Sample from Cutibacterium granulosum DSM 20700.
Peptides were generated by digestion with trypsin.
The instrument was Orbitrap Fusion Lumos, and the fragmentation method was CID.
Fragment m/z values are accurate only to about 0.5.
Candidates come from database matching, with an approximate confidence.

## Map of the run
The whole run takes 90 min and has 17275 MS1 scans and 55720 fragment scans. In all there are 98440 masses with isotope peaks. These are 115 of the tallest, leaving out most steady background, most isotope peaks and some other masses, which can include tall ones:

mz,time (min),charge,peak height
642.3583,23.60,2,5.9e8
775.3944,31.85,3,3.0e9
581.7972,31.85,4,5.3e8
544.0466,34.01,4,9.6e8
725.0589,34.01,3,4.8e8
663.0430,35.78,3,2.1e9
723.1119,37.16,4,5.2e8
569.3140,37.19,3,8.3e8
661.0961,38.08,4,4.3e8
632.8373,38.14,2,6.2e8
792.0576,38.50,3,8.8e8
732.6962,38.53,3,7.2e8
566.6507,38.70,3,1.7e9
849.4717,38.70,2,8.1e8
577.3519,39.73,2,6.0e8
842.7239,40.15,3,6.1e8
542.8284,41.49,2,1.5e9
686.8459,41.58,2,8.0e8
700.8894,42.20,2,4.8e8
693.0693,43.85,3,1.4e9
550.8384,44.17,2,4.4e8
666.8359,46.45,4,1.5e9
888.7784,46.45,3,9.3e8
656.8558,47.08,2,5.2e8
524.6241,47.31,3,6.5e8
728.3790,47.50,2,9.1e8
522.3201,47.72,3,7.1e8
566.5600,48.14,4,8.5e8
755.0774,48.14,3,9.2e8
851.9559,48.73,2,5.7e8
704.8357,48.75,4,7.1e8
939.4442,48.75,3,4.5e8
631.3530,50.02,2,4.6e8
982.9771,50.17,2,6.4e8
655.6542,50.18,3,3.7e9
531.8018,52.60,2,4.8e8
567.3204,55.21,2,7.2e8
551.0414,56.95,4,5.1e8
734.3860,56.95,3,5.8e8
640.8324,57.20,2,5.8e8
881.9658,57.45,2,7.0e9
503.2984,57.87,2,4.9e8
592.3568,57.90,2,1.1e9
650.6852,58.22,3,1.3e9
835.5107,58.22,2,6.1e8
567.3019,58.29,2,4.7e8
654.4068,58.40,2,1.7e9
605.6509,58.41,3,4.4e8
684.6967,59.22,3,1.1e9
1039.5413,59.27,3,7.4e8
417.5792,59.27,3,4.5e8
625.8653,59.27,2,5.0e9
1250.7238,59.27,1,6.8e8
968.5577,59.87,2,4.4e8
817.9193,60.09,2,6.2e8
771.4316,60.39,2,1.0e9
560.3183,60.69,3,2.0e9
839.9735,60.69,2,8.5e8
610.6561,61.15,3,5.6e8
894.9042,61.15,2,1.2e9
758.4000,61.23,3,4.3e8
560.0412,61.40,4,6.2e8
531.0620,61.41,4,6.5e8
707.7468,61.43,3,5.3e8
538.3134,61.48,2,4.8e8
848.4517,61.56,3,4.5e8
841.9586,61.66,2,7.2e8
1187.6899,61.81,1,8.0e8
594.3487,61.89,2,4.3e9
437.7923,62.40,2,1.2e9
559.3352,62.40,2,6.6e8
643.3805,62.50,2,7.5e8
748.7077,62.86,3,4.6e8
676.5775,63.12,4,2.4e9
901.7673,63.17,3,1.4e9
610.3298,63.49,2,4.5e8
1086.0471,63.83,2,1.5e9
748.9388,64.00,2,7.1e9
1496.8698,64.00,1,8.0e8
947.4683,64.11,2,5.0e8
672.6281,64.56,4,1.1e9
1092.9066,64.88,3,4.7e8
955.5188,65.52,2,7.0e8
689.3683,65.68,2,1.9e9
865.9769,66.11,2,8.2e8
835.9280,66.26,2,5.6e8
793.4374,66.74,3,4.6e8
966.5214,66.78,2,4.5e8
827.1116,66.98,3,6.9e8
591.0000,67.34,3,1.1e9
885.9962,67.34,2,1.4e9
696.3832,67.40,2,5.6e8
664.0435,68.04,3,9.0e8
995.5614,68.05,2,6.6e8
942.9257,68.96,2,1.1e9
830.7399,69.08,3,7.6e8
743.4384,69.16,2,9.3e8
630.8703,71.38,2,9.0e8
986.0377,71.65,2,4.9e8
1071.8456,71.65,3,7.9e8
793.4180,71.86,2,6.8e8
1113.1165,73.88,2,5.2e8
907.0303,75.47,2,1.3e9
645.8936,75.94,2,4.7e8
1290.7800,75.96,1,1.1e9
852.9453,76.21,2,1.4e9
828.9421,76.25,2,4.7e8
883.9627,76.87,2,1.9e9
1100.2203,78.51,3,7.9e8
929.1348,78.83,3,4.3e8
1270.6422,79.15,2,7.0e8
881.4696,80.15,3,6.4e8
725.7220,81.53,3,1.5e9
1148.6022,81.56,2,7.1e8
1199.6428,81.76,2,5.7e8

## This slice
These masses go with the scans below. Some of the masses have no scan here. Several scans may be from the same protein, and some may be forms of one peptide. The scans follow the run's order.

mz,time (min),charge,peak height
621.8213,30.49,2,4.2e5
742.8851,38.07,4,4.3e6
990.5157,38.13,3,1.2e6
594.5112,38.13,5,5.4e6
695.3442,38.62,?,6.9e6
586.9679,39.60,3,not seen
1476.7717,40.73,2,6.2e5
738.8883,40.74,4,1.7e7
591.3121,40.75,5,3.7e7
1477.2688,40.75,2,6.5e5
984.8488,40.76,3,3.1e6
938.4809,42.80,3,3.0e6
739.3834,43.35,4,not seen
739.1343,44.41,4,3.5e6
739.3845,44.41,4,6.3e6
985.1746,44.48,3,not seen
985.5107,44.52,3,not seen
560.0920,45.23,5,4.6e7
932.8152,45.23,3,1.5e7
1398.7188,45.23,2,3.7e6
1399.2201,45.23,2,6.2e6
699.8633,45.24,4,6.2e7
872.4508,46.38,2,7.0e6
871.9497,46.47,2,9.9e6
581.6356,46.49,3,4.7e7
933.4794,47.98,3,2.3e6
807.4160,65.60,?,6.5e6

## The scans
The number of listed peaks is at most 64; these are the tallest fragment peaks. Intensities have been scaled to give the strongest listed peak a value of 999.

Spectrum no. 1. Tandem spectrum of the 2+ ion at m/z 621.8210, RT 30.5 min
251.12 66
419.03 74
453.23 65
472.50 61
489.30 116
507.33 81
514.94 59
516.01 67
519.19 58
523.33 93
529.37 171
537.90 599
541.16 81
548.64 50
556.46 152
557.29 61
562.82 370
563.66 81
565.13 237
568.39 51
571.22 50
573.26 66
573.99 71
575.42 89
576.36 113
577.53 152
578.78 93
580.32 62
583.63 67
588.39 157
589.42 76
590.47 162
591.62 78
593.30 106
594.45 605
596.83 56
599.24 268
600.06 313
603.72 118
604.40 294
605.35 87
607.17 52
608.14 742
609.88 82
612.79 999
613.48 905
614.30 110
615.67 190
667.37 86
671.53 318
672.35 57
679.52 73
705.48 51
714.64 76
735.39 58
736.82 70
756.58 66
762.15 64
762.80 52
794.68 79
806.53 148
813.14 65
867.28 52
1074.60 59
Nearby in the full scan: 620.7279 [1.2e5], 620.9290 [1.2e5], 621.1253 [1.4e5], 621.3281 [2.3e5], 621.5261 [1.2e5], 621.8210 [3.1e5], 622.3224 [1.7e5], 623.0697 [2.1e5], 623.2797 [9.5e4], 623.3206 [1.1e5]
What each peak is: no ion series assigned
Sequence: unidentified

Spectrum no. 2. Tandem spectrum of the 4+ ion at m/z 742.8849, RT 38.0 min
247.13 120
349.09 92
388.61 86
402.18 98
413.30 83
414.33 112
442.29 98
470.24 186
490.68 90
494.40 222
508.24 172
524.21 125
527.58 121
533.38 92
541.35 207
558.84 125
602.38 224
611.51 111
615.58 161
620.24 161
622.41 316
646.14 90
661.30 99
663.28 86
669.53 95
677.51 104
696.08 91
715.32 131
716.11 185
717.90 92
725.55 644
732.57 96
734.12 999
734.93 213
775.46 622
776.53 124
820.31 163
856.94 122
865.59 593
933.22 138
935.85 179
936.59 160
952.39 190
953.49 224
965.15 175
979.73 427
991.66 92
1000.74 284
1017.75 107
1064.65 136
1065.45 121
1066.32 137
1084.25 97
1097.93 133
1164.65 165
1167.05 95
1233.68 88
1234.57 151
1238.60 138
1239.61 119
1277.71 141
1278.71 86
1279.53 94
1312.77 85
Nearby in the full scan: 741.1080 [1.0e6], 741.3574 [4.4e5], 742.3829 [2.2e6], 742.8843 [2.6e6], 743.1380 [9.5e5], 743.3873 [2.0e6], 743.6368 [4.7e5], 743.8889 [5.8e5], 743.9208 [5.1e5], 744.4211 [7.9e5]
What each peak is: 1164.65 y9, 1277.71 y10 +I, 696.08 y11^2+ +I, 856.94 y14^2+ +NAH, 1097.93 y19^2+, 442.29 b4, 541.35 b5 +V, 775.46 b7 +PH, 388.61 b7^2+, 953.49 b18^2+, 776.53 b7 iso1, 1278.71 y10 iso1
Sequence: RGVEVPHPLISANAHIITPYHQTM[Oxidation]DR - highly likely, 90%
Source protein: Adenylosuccinate synthetase (purA, U1FC49)

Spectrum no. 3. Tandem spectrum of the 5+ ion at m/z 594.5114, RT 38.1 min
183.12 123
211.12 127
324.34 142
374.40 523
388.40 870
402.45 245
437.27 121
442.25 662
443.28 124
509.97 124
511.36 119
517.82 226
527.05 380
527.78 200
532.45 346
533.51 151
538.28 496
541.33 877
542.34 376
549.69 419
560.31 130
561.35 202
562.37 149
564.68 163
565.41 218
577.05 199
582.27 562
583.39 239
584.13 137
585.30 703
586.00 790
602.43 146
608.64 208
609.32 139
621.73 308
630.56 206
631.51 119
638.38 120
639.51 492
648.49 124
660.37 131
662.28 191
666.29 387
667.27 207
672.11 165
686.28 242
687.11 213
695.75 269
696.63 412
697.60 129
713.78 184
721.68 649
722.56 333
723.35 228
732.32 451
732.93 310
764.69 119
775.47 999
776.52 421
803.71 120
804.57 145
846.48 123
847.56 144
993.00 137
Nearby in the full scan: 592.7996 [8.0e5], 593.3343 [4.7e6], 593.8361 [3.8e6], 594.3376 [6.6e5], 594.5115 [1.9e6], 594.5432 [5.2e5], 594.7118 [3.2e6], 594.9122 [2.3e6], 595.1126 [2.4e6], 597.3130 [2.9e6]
The same neutral mass as scan 2, in a different charge state and at about the same time. Recurring here: scan 2's b4, b5, b7 and b7^2+.
What each peak is: 437.27 y3 +M[Oxidation]DR, 538.28 y4 +T, 666.29 y5 +Q, 532.45 y8^2+ +PYH, 639.51 y10^2+ +IT, 732.32 y19^3+, 442.25 b4, 541.33 b5 +V, 638.38 b6 +P, 775.47 b7 +H, 388.40 b7^2+, 721.68 b14^2+, 527.05 b15^3+ +H, 846.48 b16^2+ +I, 443.28 b4 iso1, 542.34 b5 iso1, 667.27 y5 iso1, 776.52 b7 iso1
Sequence: RGVEVPHPLISANAHIITPYHQTM[Oxidation]DR - almost certain, 99%
Source protein: Adenylosuccinate synthetase (purA, U1FC49)

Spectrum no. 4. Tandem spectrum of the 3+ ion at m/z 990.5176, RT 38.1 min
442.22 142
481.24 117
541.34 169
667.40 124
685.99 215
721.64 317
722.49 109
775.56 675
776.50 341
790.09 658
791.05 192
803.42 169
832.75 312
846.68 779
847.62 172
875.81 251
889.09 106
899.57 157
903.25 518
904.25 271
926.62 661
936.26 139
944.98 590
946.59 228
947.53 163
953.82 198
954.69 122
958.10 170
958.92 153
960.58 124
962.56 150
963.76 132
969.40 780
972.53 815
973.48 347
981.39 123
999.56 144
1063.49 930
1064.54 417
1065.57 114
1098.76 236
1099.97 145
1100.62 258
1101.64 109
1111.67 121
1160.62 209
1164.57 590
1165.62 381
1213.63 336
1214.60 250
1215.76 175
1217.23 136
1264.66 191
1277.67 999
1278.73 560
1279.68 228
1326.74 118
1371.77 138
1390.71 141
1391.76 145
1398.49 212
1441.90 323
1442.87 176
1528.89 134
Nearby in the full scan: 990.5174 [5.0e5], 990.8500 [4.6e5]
What each peak is: 803.42 y6, 1063.49 y8 +PY, 1164.57 y9 +T, 1277.67 y10 +I, 1390.71 y11 +I, 936.26 y16^2+, 442.22 b4, 541.34 b5 +V, 775.56 b7 +PH, 1098.76 b10 +PLI, 685.99 b13^2+ +SAN, 1441.90 b14 +A, 721.64 b14^2+, 790.09 b15^2+ +H, 846.68 b16^2+ +I, 903.25 b17^2+ +I, 953.82 b18^2+ +T, 776.50 b7 iso1, 1064.54 y8 iso1, 1165.62 y9 iso1, 1278.73 y10 iso1, 1391.76 y11 iso1, 1442.87 b14 iso1
Sequence: RGVEVPHPLISANAHIITPYHQTM[Oxidation]DR isolated at M+1 - almost certain, 98%
Source protein: Adenylosuccinate synthetase (purA, U1FC49)

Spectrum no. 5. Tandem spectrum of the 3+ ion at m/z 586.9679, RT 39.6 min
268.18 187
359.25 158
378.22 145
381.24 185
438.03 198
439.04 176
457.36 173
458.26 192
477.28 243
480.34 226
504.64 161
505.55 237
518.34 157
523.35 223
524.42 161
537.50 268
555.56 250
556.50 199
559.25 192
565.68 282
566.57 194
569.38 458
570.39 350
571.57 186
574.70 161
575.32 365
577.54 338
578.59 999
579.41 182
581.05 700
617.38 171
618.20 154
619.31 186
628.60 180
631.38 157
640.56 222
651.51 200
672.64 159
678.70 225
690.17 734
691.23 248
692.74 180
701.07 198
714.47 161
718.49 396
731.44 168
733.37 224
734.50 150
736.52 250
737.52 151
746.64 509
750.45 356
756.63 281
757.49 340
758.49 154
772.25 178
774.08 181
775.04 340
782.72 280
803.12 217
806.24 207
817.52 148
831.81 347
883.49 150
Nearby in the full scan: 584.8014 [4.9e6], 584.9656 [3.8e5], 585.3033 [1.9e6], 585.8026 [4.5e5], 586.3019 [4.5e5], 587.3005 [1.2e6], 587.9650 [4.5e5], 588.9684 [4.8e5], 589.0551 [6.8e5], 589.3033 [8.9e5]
What each peak is: 518.34 y5, 640.56 y12^2+, 746.64 y14^2+ +IV, 803.12 y15^2+ +I, 831.81 y16^2+ +G, 268.18 b3 +PGI, 381.24 b4 +I, 480.34 b5 +V, 883.49 b9, 714.47 b14^2+, 378.22 b8^2+ or y11^3+, 690.17 y7 or y13^2+, 581.05 p-H2O^3+
Sequence: PGIIVM[Oxidation]GAQWGDEGKGK - almost certain, 99%
Source protein: Adenylosuccinate synthetase (purA, U1FC49)

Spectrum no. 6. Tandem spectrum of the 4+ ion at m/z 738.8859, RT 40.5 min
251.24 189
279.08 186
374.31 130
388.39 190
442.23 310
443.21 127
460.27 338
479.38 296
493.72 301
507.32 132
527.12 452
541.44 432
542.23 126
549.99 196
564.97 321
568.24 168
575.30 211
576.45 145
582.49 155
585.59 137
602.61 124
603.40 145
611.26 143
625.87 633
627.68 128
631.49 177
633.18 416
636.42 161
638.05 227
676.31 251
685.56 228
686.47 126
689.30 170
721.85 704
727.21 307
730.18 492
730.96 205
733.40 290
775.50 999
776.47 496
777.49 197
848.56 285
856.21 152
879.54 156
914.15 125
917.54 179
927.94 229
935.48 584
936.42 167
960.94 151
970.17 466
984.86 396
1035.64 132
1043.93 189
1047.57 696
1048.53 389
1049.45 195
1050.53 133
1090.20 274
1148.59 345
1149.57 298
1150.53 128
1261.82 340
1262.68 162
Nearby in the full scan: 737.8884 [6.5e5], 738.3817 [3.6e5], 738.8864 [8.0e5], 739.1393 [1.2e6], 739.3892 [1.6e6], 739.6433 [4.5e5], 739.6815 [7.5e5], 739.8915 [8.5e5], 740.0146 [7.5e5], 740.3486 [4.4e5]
Compared with scan 2, this peptide measures about 16.00 Da lighter. The peaks in common include scan 2's b4, b5, b7 and b7^2+. Moved by the same mass: that scan's y9 to 1148.59, y10 to 1261.82.
What each peak is: 1047.57 y8, 1148.59 y9 +T, 1261.82 y10 +I, 631.49 y10^2+, 927.94 y16^2+, 984.86 y17^2+ +I, 914.15 y24^3+, 442.23 b4, 541.44 b5 +V, 775.50 b7 +PH, 388.39 b7^2+, 549.99 b10^2+ +PLI, 721.85 b14^2+, 527.12 b15^3+ +H, 564.97 b16^3+ +I, 636.42 b18^3+ +IT, 443.21 b4 iso1, 776.47 b7 iso1, 1048.53 y8 iso1, 1149.57 y9 iso1, 1262.68 y10 iso1
Sequence: RGVEVPHPLISANAHIITPYHQTMDR - almost certain, 99%
Source protein: Adenylosuccinate synthetase (purA, U1FC49)

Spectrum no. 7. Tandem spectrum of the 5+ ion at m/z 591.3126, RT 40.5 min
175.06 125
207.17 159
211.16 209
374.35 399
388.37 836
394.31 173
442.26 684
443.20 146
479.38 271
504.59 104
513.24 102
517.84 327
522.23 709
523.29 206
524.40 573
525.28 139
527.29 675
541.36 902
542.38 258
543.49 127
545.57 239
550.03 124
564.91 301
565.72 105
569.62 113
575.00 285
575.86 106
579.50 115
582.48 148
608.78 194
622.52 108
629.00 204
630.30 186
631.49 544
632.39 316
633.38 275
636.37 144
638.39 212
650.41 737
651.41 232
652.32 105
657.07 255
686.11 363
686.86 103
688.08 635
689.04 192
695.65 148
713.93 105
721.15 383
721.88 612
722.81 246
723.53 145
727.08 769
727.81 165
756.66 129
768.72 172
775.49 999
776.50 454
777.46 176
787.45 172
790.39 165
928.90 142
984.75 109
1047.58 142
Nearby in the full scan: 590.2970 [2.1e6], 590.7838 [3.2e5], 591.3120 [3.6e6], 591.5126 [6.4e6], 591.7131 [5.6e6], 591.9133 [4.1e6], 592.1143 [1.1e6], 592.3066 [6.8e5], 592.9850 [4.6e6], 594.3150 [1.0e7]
Same neutral mass as scan 6, in a different charge state and at about the same time. Shared peaks include scan 6's b10^2+, b14^2+, b15^3+, b16^3+, b18^3+, y8, y10^2+ and y17^2+.
What each peak is: 175.06 y1 +R, 211.16 y3^2+ +MD, 522.23 y4 +T, 650.41 y5 +Q, 787.45 y6 +H, 394.31 y6^2+, 1047.58 y8 +PY, 575.00 y9^2+ +T, 631.49 y10^2+ +I, 688.08 y11^2+ +I, 756.66 y12^2+ +H, 984.75 y17^2+, 727.08 y19^3+ +PL, 442.26 b4, 541.36 b5 +V, 638.39 b6 +P, 775.49 b7 +H, 388.37 b7^2+, 550.03 b10^2+ +PLI, 629.00 b12^2+ +SA, 686.11 b13^2+ +N, 721.88 b14^2+ +A, 527.29 b15^3+ +H, 564.91 b16^3+ +I, 636.37 b18^3+ +IT, 524.40 y8^2+ or b5-NH3, 443.20 b4 iso1, 542.38 b5 iso1, 651.41 y5 iso1, 776.50 b7 iso1
Sequence: RGVEVPHPLISANAHIITPYHQTMDR - almost certain, 99%
Source protein: Adenylosuccinate synthetase (purA, U1FC49)

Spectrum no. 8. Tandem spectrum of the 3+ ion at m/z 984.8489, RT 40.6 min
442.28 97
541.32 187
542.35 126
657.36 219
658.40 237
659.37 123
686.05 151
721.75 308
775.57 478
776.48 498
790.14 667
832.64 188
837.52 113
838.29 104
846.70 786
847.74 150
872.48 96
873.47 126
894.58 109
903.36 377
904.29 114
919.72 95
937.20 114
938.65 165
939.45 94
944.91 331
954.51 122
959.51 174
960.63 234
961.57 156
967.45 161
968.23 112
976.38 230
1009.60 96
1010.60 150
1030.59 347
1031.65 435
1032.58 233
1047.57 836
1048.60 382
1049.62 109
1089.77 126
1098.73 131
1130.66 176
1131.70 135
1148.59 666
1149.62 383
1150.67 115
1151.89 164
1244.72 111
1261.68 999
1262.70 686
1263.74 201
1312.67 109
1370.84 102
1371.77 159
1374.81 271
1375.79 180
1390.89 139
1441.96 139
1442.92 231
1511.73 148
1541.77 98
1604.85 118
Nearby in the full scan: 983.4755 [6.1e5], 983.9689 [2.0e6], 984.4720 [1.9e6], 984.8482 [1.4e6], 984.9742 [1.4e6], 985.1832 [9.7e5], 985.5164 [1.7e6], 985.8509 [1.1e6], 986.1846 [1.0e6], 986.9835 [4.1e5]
Same neutral mass as scan 7, at another charge and at about the same time. Recurring here: that scan's b4, b5, b7, b13^2+, b14^2+ and y8.
What each peak is: 1047.57 y8, 1148.59 y9 +T, 1261.68 y10 +I, 1374.81 y11 +I, 1511.73 y12 +H, 1089.77 y19^2+, 442.28 b4, 541.32 b5 +V, 775.57 b7 +PH, 872.48 b8 +P, 1098.73 b10 +LI, 1370.84 b13 +SAN, 686.05 b13^2+, 1441.96 b14 +A, 721.75 b14^2+, 790.14 b15^2+ +H, 846.70 b16^2+ +I, 903.36 b17^2+ +I, 1130.66 y9-H2O, 1048.60 y8 iso1, 1131.70 y9-H2O iso1, 1149.62 y9 iso1, 1262.70 y10 iso1, 1375.79 y11 iso1
Sequence: RGVEVPHPLISANAHIITPYHQTMDR - highly likely, 90%
Source protein: Adenylosuccinate synthetase (purA, U1FC49)

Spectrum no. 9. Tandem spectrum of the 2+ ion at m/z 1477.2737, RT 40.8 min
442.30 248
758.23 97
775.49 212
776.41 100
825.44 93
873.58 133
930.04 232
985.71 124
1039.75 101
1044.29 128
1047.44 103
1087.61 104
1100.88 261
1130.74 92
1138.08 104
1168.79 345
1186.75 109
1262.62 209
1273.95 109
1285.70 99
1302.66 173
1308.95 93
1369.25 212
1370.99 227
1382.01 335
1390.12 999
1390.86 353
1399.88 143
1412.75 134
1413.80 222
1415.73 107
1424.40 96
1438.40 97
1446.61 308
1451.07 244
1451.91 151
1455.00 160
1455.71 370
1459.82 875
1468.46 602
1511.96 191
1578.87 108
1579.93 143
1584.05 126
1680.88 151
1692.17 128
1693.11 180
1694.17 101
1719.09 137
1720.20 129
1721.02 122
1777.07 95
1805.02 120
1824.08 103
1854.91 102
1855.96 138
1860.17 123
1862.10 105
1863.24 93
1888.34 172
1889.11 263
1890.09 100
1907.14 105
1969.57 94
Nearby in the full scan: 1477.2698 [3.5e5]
What each peak is: 1047.44 y8, 1511.96 y12, 1854.91 y16, 442.30 b4, 775.49 b7 +VPH, 985.71 b9 +PL, 1370.99 b13, 1578.87 b15 +AH, 1692.17 b16 +I, 1805.02 b17 +I, 1168.79 b11-NH3, 1889.11 b18-NH3, 1390.12 b25^2+ or y25-H2O^2+, 776.41 b7 iso1, 1855.96 y16 iso1, 1890.09 b18-NH3 iso1
Sequence: RGVEVPHPLISANAHIITPYHQTMDR isolated at M+1 - highly likely, 90%
Source protein: Adenylosuccinate synthetase (purA, U1FC49)

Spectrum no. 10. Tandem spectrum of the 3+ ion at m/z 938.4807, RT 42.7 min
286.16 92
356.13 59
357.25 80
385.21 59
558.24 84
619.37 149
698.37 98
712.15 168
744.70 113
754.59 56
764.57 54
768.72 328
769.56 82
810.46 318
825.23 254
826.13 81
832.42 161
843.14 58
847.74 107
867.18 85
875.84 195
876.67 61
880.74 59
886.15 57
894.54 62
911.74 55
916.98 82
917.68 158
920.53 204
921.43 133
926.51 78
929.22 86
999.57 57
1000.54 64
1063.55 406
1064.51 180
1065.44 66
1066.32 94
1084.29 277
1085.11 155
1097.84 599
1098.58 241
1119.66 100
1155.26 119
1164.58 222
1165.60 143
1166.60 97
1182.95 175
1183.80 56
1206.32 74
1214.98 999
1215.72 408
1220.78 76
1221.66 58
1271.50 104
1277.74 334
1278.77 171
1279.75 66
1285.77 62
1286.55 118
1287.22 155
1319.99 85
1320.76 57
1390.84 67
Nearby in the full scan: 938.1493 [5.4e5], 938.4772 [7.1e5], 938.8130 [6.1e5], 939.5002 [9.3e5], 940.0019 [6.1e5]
Compared with scan 2, this peptide measures about 155.09 Da lighter. Shared peaks include that scan's y9, y10 and y19^2+.
What each peak is: 1063.55 y8, 1164.58 y9 +T, 1277.74 y10 +I, 1390.84 y11 +I, 764.57 y12^2+ +H, 1097.84 y19^2+, 1214.98 y21^2+ +PH, 810.46 y21^3+, 286.16 b3 +GVE, 385.21 b4 +V, 619.37 b6 +PH, 1215.72 b12, 768.72 b15^2+ +AHI, 1206.32 y21-H2O^2+, 698.37 b7-H2O, 867.18 b17-H2O^2+, 357.25 a4, 1064.51 y8 iso1, 1165.60 y9 iso1, 1278.77 y10 iso1
Sequence: GVEVPHPLISAN[Deamidated]AHIITPYHQTM[Oxidation]DR - more likely than not, 80% / GVEVPHPLISANAHIITPYHQTM[Oxidation]DR isolated at M+1 - less likely, 10%
Either deamidation, or the instrument picked a heavier isotope.
Source protein: Adenylosuccinate synthetase (purA, U1FC49)

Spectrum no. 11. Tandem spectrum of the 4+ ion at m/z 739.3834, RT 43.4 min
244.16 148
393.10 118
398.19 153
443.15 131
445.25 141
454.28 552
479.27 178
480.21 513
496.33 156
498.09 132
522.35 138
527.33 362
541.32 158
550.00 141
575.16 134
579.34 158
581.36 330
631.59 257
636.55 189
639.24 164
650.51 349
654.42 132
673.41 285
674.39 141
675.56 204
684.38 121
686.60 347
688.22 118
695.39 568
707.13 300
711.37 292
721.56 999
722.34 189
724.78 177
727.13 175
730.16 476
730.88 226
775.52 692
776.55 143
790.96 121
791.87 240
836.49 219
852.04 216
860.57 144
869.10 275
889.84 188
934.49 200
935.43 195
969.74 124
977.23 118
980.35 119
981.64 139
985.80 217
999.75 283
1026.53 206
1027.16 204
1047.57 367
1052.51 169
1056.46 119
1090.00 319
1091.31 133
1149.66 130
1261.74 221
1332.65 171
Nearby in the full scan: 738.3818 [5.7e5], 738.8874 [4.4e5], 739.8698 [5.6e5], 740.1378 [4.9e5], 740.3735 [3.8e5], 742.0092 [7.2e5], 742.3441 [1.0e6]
What each peak is: 522.35 y4, 650.51 y5 +Q, 1047.57 y8 +PYH, 1261.74 y10 +IT, 631.59 y10^2+, 791.87 y13^2+ +AHI, 1090.00 y19^2+, 775.52 b7, 550.00 b10^2+ +PLI, 686.60 b13^2+ +SAN[Deamidated], 527.33 b15^3+ +AH, 776.55 b7 iso1
Sequence: RGVEVPHPLISAN[Deamidated]AHIITPYHQTMDR isolated at M+1 - highly likely, 90%
Source protein: Adenylosuccinate synthetase (purA, U1FC49)

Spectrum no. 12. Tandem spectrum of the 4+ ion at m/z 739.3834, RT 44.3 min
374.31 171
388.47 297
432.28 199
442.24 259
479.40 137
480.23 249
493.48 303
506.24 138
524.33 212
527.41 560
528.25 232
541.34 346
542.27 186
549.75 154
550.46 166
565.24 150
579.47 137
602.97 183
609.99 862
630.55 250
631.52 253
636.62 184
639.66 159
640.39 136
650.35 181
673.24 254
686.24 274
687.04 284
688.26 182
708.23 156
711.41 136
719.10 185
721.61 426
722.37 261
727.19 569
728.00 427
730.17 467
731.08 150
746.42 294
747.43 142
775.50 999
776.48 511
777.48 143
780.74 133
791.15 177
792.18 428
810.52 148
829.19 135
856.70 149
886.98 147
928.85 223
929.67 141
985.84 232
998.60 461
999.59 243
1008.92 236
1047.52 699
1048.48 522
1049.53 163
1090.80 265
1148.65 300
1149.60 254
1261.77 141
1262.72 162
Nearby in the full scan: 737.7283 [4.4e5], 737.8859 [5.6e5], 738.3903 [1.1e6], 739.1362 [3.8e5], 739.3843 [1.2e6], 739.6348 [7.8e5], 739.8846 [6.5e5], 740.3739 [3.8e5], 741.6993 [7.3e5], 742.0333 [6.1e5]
What each peak is: 650.35 y5, 1047.52 y8 +PYH, 1148.65 y9 +T, 1261.77 y10 +I, 631.52 y10^2+, 792.18 y13^2+ +AHI, 727.19 y19^3+, 442.24 b4, 541.34 b5 +V, 775.50 b7 +PH, 388.47 b7^2+, 493.48 b9^2+ +PL, 527.41 b15^3+, 524.33 b5-NH3 or y8^2+, 776.48 b7 iso1, 1048.48 y8 iso1, 1149.60 y9 iso1
Sequence: RGVEVPHPLISAN[Deamidated]AHIITPYHQTMDR isolated at M+1 - more likely than not, 80% / RGVEVPHPLISAN[Deamidated]AHIITPYHQ[Deamidated]TMDR - less likely, 5%
Either deamidation, or the instrument picked a heavier isotope.
Source protein: Adenylosuccinate synthetase (purA, U1FC49)

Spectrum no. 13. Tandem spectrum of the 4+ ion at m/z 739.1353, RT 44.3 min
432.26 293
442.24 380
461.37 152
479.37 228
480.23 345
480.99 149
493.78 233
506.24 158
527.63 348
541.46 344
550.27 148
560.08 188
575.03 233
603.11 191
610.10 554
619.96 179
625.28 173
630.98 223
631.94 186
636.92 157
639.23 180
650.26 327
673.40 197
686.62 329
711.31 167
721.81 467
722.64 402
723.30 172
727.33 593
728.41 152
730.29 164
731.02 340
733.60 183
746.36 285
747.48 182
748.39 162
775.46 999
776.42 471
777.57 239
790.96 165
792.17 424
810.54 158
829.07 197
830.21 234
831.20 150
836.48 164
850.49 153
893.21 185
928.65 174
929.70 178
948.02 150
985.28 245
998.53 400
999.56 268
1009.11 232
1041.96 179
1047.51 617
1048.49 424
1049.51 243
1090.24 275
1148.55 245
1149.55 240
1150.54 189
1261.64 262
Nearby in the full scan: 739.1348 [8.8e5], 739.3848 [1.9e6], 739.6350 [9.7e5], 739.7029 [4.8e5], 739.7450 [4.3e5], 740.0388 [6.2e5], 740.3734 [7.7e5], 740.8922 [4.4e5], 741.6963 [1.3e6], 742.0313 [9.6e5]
Compared with scan 7, the neutral mass is about 0.99 Da heavier. The peaks in common include scan 7's b5, b7, b14^2+, b15^3+, y5, y8, y9^2+ and y19^3+.
What each peak is: 650.26 y5, 1047.51 y8 +PYH, 1148.55 y9 +T, 575.03 y9^2+, 1261.64 y10 +I, 792.17 y13^2+ +AHI, 928.65 y16^2+ +SAN[Deamidated], 985.28 y17^2+ +I, 1090.24 y19^2+ +PL, 727.33 y19^3+, 442.24 b4, 541.46 b5 +V, 775.46 b7 +PH, 686.62 b13^2+, 721.81 b14^2+ +A, 527.63 b15^3+ +H, 776.42 b7 iso1, 1048.49 y8 iso1
Sequence: RGVEVPHPLISAN[Deamidated]AHIITPYHQTMDR - more likely than not, 80%
Source protein: Adenylosuccinate synthetase (purA, U1FC49), if the peptide is right

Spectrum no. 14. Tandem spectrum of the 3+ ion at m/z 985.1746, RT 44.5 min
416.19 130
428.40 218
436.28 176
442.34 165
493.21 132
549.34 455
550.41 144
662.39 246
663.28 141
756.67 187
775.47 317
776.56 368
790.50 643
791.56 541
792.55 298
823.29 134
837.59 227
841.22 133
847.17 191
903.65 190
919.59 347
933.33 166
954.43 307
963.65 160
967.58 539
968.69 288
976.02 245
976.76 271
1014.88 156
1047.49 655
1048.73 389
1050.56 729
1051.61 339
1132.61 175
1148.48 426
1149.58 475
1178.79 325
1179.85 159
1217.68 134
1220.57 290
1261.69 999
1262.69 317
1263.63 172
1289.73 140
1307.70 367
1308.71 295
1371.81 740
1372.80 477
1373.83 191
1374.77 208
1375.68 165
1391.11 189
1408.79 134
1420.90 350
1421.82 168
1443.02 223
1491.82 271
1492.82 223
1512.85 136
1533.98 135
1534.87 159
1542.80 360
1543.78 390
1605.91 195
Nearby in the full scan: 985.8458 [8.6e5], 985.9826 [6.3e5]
Compared with scan 7, this peptide measures about 0.98 Da heavier. Recurring here: scan 7's b4, b7, y8 and y12^2+.
What each peak is: 1047.49 y8, 1148.48 y9 +T, 1261.69 y10 +I, 1374.77 y11 +I, 756.67 y12^2+ +H, 442.34 b4, 775.47 b7 +VPH, 1371.81 b13, 790.50 b15^2+ +AH, 847.17 b16^2+ +I, 903.65 b17^2+ +I, 954.43 b18^2+ +T, 976.02 y17-H2O^2+, 967.58 b9-H2O, 933.33 y25^3+ or y7-NH3, 968.69 b9-H2O iso1, 1262.69 y10 iso1, 1372.80 b13 iso1, 1375.68 y11 iso1
Sequence: RGVEVPHPLISAN[Deamidated]AHIITPYHQTMDR - highly likely, 85%
Source protein: Adenylosuccinate synthetase (purA, U1FC49)

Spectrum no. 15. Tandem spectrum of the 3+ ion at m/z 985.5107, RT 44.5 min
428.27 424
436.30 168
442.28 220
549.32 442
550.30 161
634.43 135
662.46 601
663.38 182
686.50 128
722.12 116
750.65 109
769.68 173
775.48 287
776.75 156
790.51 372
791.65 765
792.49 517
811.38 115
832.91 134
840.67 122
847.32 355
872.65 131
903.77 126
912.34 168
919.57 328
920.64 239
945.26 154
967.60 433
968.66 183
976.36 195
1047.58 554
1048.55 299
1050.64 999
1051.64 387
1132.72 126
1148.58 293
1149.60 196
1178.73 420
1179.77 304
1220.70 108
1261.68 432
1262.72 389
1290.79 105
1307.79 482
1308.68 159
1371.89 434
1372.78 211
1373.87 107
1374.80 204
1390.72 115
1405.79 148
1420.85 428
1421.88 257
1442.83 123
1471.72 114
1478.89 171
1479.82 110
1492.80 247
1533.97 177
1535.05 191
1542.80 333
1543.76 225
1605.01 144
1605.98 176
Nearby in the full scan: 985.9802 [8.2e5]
What each peak is: 1047.58 y8, 1148.58 y9 +T, 1261.68 y10 +I, 1374.80 y11 +I, 442.28 b4, 775.48 b7 +VPH, 872.65 b8 +P, 1371.89 b13, 686.50 b13^2+, 1442.83 b14 +A, 722.12 b14^2+, 790.51 b15^2+ +H, 847.32 b16^2+ +I, 903.77 b17^2+ +I, 840.67 y14-H2O^2+, 967.60 b9-H2O, 945.26 b18-H2O^2+, 968.66 b9-H2O iso1, 1048.55 y8 iso1, 1149.60 y9 iso1, 1262.72 y10 iso1, 1372.78 b13 iso1
Sequence: RGVEVPHPLISAN[Deamidated]AHIITPYHQTMDR isolated at M+1 - highly likely, 85%
Source protein: Adenylosuccinate synthetase (purA, U1FC49)

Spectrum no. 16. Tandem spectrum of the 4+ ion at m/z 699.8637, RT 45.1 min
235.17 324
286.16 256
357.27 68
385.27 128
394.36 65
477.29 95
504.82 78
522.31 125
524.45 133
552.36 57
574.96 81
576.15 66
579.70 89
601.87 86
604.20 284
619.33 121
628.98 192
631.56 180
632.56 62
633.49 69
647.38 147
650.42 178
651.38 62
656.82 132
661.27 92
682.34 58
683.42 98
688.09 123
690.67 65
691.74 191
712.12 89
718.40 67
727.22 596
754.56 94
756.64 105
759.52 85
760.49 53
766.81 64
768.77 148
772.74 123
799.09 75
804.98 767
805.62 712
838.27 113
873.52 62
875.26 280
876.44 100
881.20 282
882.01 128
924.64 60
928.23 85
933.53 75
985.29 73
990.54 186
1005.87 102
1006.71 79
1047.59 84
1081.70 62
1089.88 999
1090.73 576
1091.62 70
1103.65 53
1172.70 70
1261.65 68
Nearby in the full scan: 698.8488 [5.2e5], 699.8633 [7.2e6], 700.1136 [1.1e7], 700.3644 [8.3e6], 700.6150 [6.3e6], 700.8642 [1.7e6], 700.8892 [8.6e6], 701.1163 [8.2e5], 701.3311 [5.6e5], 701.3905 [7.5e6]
Compared with scan 6, the neutral mass is about 156.09 Da lighter. Shared peaks include scan 6's y8, y10, y10^2+ and y16^2+. Moved by the same mass: scan 6's b4 to 286.16 (b3 here), b5 to 385.27 (b4 here), b7 to 619.33 (b6 here).
What each peak is: 522.31 y4, 650.42 y5 +Q, 394.36 y6^2+ +H, 1047.59 y8 +PY, 524.45 y8^2+, 574.96 y9^2+ +T, 1261.65 y10 +I, 631.56 y10^2+, 688.09 y11^2+ +I, 756.64 y12^2+ +H, 928.23 y16^2+, 656.82 y17^3+ +I, 1089.88 y19^2+ +PL, 772.74 y20^3+ +H, 804.98 y21^3+ +P, 881.20 y23^3+ +EV, 286.16 b3 +GVE, 385.27 b4 +V, 619.33 b6 +PH, 712.12 b14^2+, 768.77 b15^2+ +I, 1005.87 b19^2+, 933.53 y7-NH3, 357.27 a4, 759.52 b15-H2O^2+ or b21^3+, 651.38 y5 iso1
Sequence: GVEVPHPLISANAHIITPYHQTMDR - almost certain, 99%
Source protein: Adenylosuccinate synthetase (purA, U1FC49)

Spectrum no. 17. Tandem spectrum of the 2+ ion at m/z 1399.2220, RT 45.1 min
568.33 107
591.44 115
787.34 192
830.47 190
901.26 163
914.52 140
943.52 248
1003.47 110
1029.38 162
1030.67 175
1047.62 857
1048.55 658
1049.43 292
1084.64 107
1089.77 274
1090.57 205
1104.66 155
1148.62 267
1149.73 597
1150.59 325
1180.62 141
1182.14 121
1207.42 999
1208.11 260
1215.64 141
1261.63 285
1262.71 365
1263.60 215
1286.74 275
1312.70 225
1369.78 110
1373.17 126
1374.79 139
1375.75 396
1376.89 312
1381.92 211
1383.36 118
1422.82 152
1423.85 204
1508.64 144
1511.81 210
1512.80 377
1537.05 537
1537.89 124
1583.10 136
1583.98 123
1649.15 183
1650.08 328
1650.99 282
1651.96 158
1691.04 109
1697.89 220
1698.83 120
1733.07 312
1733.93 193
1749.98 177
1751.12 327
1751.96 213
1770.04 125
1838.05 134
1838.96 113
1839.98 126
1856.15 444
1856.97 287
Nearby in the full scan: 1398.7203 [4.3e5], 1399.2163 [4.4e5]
Relative to scan 14, the neutral mass is about 156.07 Da lighter. Recurring here: scan 14's y8, y9, y10 and y11. Shifted by that mass: scan 14's b13 to 1215.64 (b12 here).
What each peak is: 787.34 y6, 1047.62 y8 +PY, 1148.62 y9 +T, 1261.63 y10 +I, 1374.79 y11 +I, 1511.81 y12 +H, 1583.10 y13 +A, 1697.89 y14 +N[Deamidated], 1856.15 y16 +SA, 1207.42 y21^2+, 1215.64 b12, 1286.74 b13 +A, 1423.85 b14 +H, 1537.05 b15 +I, 1650.08 b16 +I, 1751.12 b17 +T, 1030.67 y8-NH3, 1838.05 y16-H2O, 1733.07 b17-H2O, 591.44 a6, 1048.55 y8 iso1, 1537.89 b15 iso1, 1583.98 y13 iso1, 1650.99 b16 iso1, 1698.83 y14 iso1, 1733.93 b17-H2O iso1, 1751.96 b17 iso1, 1838.96 y16-H2O iso1, 1856.97 y16 iso1
Sequence: GVEVPHPLISAN[Deamidated]AHIITPYHQTMDR - highly likely, 90%
Source protein: Adenylosuccinate synthetase (purA, U1FC49)

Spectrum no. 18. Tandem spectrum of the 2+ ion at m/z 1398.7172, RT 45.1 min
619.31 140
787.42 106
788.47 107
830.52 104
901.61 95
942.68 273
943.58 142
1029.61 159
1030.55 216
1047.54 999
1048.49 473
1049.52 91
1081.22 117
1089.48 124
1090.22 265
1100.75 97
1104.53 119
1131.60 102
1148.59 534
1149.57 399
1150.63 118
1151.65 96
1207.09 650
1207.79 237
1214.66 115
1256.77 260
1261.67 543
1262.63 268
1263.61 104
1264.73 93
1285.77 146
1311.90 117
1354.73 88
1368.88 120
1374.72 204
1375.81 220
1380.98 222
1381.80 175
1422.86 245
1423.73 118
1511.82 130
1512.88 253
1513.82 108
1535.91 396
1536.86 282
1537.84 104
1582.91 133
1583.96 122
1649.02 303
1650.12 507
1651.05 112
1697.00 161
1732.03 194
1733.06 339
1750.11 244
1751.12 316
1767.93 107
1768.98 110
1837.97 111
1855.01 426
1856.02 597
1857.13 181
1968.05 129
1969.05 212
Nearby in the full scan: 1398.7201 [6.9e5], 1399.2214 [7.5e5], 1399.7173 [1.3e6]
The same neutral mass as scan 16, in a different charge state and at about the same time. Shared peaks include scan 16's b6, y8 and y10.
What each peak is: 787.42 y6, 1047.54 y8 +PY, 1148.59 y9 +T, 1261.67 y10 +I, 1374.72 y11 +I, 1511.82 y12 +H, 1582.91 y13 +A, 1697.00 y14 +N, 1767.93 y15 +A, 1855.01 y16 +S, 1968.05 y17 +I, 1207.09 y21^2+, 619.31 b6, 942.68 b9 +PLI, 1029.61 b10 +S, 1100.75 b11 +A, 1214.66 b12 +N, 1285.77 b13 +A, 1422.86 b14 +H, 1535.91 b15 +I, 1649.02 b16 +I, 1750.11 b17 +T, 1030.55 y8-NH3, 1131.60 y9-NH3, 1837.97 y16-NH3, 1732.03 b17-H2O, 1733.06 b17-NH3, 1311.90 b24^2+ or y23-H2O^2+, 943.58 b9 iso1, 1048.49 y8 iso1, 1149.57 y9 iso1, 1262.63 y10 iso1, 1375.81 y11 iso1, 1423.73 b14 iso1, 1536.86 b15 iso1, 1583.96 y13 iso1, 1751.12 b17 iso1, 1768.98 y15 iso1, 1856.02 y16 iso1
Sequence: GVEVPHPLISANAHIITPYHQTMDR - almost certain, 99%
Source protein: Adenylosuccinate synthetase (purA, U1FC49)

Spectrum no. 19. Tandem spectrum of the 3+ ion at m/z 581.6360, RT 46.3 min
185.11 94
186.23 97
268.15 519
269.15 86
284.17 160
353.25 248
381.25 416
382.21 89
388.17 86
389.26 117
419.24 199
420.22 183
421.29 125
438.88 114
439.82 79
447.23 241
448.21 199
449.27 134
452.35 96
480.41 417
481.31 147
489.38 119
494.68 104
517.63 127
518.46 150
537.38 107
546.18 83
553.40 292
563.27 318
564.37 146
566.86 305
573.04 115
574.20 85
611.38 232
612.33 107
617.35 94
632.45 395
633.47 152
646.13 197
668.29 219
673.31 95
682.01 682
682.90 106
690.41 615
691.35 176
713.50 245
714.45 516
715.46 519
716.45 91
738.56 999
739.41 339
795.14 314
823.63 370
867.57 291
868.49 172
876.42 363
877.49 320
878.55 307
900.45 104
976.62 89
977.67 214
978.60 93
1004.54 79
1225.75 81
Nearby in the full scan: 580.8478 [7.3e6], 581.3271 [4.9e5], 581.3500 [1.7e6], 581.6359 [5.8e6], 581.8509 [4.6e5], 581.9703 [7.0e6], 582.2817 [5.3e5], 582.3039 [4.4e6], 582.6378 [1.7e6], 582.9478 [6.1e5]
Against scan 5, the neutral mass is about 16.00 Da lighter. The peaks in common include scan 5's b3, b4 and b5. Shifted by that mass, divided by the ion's charge: scan 5's b9 to 867.57, y12^2+ to 632.45, y14^2+ to 738.56, y15^2+ to 795.14, y16^2+ to 823.63.
What each peak is: 389.26 y4, 690.41 y7 +GDE, 876.42 y8 +W, 438.88 y8^2+, 1004.54 y9 +Q, 566.86 y11^2+ +GA, 632.45 y12^2+ +M, 682.01 y13^2+ +V, 738.56 y14^2+ +I, 795.14 y15^2+ +I, 823.63 y16^2+ +G, 268.15 b3 +PGI, 381.25 b4 +I, 480.41 b5 +V, 611.38 b6 +M, 668.29 b7 +G, 867.57 b9 +AQ, 1225.75 b12 +WGD, 452.35 a5, 353.25 a4 or y10-H2O^3+, 518.46 b10-H2O^2+ or y5, 382.21 b4 iso1, 481.31 b5 iso1, 612.33 b6 iso1, 691.35 y7 iso1, 868.49 b9 iso1
Sequence: PGIIVMGAQWGDEGKGK - almost certain, 99%
Source protein: Adenylosuccinate synthetase (purA, U1FC49)

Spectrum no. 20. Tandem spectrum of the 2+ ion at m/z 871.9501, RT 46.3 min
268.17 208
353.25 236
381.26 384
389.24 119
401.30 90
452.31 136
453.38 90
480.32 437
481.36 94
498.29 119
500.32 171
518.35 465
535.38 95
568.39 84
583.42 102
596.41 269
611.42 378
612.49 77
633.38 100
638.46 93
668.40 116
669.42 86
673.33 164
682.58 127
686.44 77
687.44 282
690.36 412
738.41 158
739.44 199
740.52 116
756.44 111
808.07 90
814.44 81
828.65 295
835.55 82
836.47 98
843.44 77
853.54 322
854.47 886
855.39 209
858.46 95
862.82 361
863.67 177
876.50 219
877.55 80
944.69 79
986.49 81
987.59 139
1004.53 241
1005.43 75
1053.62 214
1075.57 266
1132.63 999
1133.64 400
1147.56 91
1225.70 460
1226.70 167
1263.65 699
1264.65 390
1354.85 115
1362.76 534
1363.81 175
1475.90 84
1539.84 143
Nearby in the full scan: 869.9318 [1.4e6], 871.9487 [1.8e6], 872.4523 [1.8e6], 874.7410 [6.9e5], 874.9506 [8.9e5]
The same neutral mass as scan 19, at another charge and at about the same time. The peaks in common include that scan's b6, b7, b12, y4, y7, y8, y9 and y14^2+.
What each peak is: 389.24 y4, 518.35 y5 +E, 633.38 y6 +D, 690.36 y7 +G, 876.50 y8 +W, 1004.53 y9 +Q, 1075.57 y10 +A, 1132.63 y11 +G, 1263.65 y12 +M, 1362.76 y13 +V, 1475.90 y14 +I, 738.41 y14^2+, 268.17 b3 +PGI, 381.26 b4 +I, 480.32 b5 +V, 611.42 b6 +M, 668.40 b7 +G, 739.44 b8 +A, 1053.62 b10 +QW, 1225.70 b12 +GD, 1539.84 b15 +EGK, 500.32 y5-H2O, 673.33 y7-NH3, 858.46 y8-H2O, 986.49 y9-H2O, 353.25 a4, 452.31 a5, 583.42 a6, 862.82 p-H2O^2+, 481.36 b5 iso1, 612.49 b6 iso1, 740.52 b8 iso1, 877.55 y8 iso1, 1005.43 y9 iso1, 1133.64 y11 iso1, 1226.70 b12 iso1, 1264.65 y12 iso1, 1363.81 y13 iso1
Sequence: PGIIVMGAQWGDEGKGK - almost certain, 99%
Source protein: Adenylosuccinate synthetase (purA, U1FC49)

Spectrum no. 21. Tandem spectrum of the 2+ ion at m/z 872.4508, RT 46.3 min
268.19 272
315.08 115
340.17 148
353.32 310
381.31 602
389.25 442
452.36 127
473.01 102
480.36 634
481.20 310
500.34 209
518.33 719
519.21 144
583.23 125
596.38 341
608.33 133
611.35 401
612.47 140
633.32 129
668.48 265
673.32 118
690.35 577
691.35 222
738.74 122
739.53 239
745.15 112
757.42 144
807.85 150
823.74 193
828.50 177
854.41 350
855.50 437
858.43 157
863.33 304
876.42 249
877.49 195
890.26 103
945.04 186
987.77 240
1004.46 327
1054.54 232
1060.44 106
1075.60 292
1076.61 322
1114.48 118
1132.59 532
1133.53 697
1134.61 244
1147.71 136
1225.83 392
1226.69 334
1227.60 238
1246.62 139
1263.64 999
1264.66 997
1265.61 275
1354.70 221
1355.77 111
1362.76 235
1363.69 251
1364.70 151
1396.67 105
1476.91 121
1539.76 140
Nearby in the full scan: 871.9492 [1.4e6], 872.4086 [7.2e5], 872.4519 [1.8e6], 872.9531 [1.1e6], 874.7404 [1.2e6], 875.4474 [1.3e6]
What each peak is: 389.25 y4, 518.33 y5 +E, 633.32 y6 +D, 690.35 y7 +G, 876.42 y8 +W, 1004.46 y9 +Q, 1075.60 y10 +A, 1132.59 y11 +G, 1263.64 y12 +M, 1362.76 y13 +V, 823.74 y16^2+ +GII, 268.19 b3 +PGI, 381.31 b4 +I, 480.36 b5 +V, 611.35 b6 +M, 668.48 b7 +G, 739.53 b8 +A, 1354.70 b13, 1539.76 b15 +GK, 500.34 y5-H2O, 673.32 y7-NH3, 858.43 y8-H2O, 1246.62 y12-NH3, 353.32 a4, 452.36 a5, 863.33 p-H2O^2+, 519.21 y5 iso1, 612.47 b6 iso1, 691.35 y7 iso1, 1264.66 y12 iso1, 1355.77 b13 iso1, 1363.69 y13 iso1
Sequence: PGIIVMGAQWGDEGKGK isolated at M+1 - almost certain, 99%
Source protein: Adenylosuccinate synthetase (purA, U1FC49)

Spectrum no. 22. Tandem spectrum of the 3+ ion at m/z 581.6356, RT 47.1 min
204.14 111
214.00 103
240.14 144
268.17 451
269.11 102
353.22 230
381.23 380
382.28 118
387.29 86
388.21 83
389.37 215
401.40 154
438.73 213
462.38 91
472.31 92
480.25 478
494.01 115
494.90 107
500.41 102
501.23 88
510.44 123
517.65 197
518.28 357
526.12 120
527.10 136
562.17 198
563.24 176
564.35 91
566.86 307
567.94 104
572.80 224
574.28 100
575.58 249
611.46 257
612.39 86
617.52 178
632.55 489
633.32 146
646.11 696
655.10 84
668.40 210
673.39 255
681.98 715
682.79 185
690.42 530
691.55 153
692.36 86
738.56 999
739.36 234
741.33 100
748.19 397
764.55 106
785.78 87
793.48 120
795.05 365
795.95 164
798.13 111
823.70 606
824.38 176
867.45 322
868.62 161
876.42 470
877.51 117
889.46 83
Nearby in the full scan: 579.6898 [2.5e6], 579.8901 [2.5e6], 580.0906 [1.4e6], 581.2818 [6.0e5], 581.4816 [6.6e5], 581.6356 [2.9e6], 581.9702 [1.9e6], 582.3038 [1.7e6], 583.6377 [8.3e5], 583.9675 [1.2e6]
The same neutral mass as scan 20, at another charge. The peaks in common include scan 20's b6, b7, y4, y5, y6, y7, y8 and y14^2+.
What each peak is: 204.14 y2 +GK, 389.37 y4 +GK, 518.28 y5 +E, 633.32 y6 +D, 690.42 y7 +G, 876.42 y8 +W, 438.73 y8^2+, 566.86 y11^2+ +GAQ, 632.55 y12^2+ +M, 681.98 y13^2+ +V, 738.56 y14^2+ +I, 795.05 y15^2+ +I, 823.70 y16^2+ +G, 268.17 b3 +PGI, 381.23 b4 +I, 480.25 b5 +V, 611.46 b6 +M, 668.40 b7 +G, 867.45 b9 +AQ, 240.14 a3, 382.28 b4 iso1, 612.39 b6 iso1, 691.55 y7 iso1, 868.62 b9 iso1, 877.51 y8 iso1
Sequence: PGIIVMGAQWGDEGKGK - almost certain, 99%
Source protein: Adenylosuccinate synthetase (purA, U1FC49)

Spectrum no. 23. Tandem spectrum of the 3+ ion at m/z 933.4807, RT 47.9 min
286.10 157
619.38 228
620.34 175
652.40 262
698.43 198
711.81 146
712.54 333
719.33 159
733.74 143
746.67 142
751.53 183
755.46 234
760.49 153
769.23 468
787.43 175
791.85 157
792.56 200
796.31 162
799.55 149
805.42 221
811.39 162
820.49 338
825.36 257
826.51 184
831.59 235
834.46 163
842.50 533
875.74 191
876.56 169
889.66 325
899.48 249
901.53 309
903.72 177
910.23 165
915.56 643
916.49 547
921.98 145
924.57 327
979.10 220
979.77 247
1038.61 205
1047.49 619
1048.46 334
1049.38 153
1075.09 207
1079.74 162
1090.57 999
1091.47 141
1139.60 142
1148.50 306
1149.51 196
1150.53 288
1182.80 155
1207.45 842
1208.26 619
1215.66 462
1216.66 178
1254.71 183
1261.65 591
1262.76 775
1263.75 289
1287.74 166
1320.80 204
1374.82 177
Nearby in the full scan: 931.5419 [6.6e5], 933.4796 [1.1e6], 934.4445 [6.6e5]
What each peak is: 787.43 y6, 1047.49 y8 +PY, 1148.50 y9 +T, 1261.65 y10 +I, 1374.82 y11 +I, 791.85 y13^2+ +AH, 1207.45 y21^2+, 805.42 y21^3+, 286.10 b3 +GVE, 619.38 b6 +VPH, 1215.66 b12, 712.54 b14^2+ +AH, 769.23 b15^2+ +I, 825.36 b16^2+ +I, 924.57 b18^2+ +TP, 1254.71 b23^2+, 698.43 b7-H2O, 811.39 b8-H2O, 915.56 b18-H2O^2+, 1048.46 y8 iso1, 1149.51 y9 iso1, 1216.66 b12 iso1
Sequence: GVEVPHPLISAN[Deamidated]AHIITPYHQTMDR isolated at M+1 - highly likely, 85%
Source protein: Adenylosuccinate synthetase (purA, U1FC49)

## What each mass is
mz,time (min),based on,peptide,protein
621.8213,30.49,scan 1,unknown,-
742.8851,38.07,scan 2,RGVEVPHPLISANAHIITPYHQTM[Oxidation]DR,purA
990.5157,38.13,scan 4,RGVEVPHPLISANAHIITPYHQTM[Oxidation]DR isolated at M+1,purA
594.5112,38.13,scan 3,RGVEVPHPLISANAHIITPYHQTM[Oxidation]DR,purA
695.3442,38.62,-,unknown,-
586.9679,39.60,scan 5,PGIIVM[Oxidation]GAQWGDEGKGK,purA
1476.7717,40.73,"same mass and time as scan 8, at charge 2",RGVEVPHPLISANAHIITPYHQTMDR,purA
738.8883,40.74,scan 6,RGVEVPHPLISANAHIITPYHQTMDR,purA
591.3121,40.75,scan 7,RGVEVPHPLISANAHIITPYHQTMDR,purA
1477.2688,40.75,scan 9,RGVEVPHPLISANAHIITPYHQTMDR isolated at M+1,purA
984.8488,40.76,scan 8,RGVEVPHPLISANAHIITPYHQTMDR,purA
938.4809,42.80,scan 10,GVEVPHPLISAN[Deamidated]AHIITPYHQTM[Oxidation]DR (uncertain),purA
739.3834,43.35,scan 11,RGVEVPHPLISAN[Deamidated]AHIITPYHQTMDR isolated at M+1,purA
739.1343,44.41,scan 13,RGVEVPHPLISAN[Deamidated]AHIITPYHQTMDR (uncertain),"purA, if the peptide is right"
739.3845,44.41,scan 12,RGVEVPHPLISAN[Deamidated]AHIITPYHQTMDR isolated at M+1 (uncertain),purA
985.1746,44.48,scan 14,RGVEVPHPLISAN[Deamidated]AHIITPYHQTMDR,purA
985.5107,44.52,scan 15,RGVEVPHPLISAN[Deamidated]AHIITPYHQTMDR isolated at M+1,purA
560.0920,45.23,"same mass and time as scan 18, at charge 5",GVEVPHPLISANAHIITPYHQTMDR,purA
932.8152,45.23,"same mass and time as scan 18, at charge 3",GVEVPHPLISANAHIITPYHQTMDR,purA
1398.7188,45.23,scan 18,GVEVPHPLISANAHIITPYHQTMDR,purA
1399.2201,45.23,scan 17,GVEVPHPLISAN[Deamidated]AHIITPYHQTMDR,purA
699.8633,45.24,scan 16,GVEVPHPLISANAHIITPYHQTMDR,purA
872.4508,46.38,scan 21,PGIIVMGAQWGDEGKGK isolated at M+1,purA
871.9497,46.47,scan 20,PGIIVMGAQWGDEGKGK,purA
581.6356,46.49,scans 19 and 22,PGIIVMGAQWGDEGKGK,purA
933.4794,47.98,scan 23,GVEVPHPLISAN[Deamidated]AHIITPYHQTMDR isolated at M+1,purA
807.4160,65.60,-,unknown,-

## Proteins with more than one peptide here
- Scans 2, 3, 4, 5, 6, 7, 8, 9, 10, 11, 12, 14, 15, 16, 17, 18, 19, 20, 21, 22 and 23: 3 peptides of Adenylosuccinate synthetase (purA, U1FC49). These scans cover residues 2-18 and 89-114 of its 428 residues. Scan 13 may belong here too.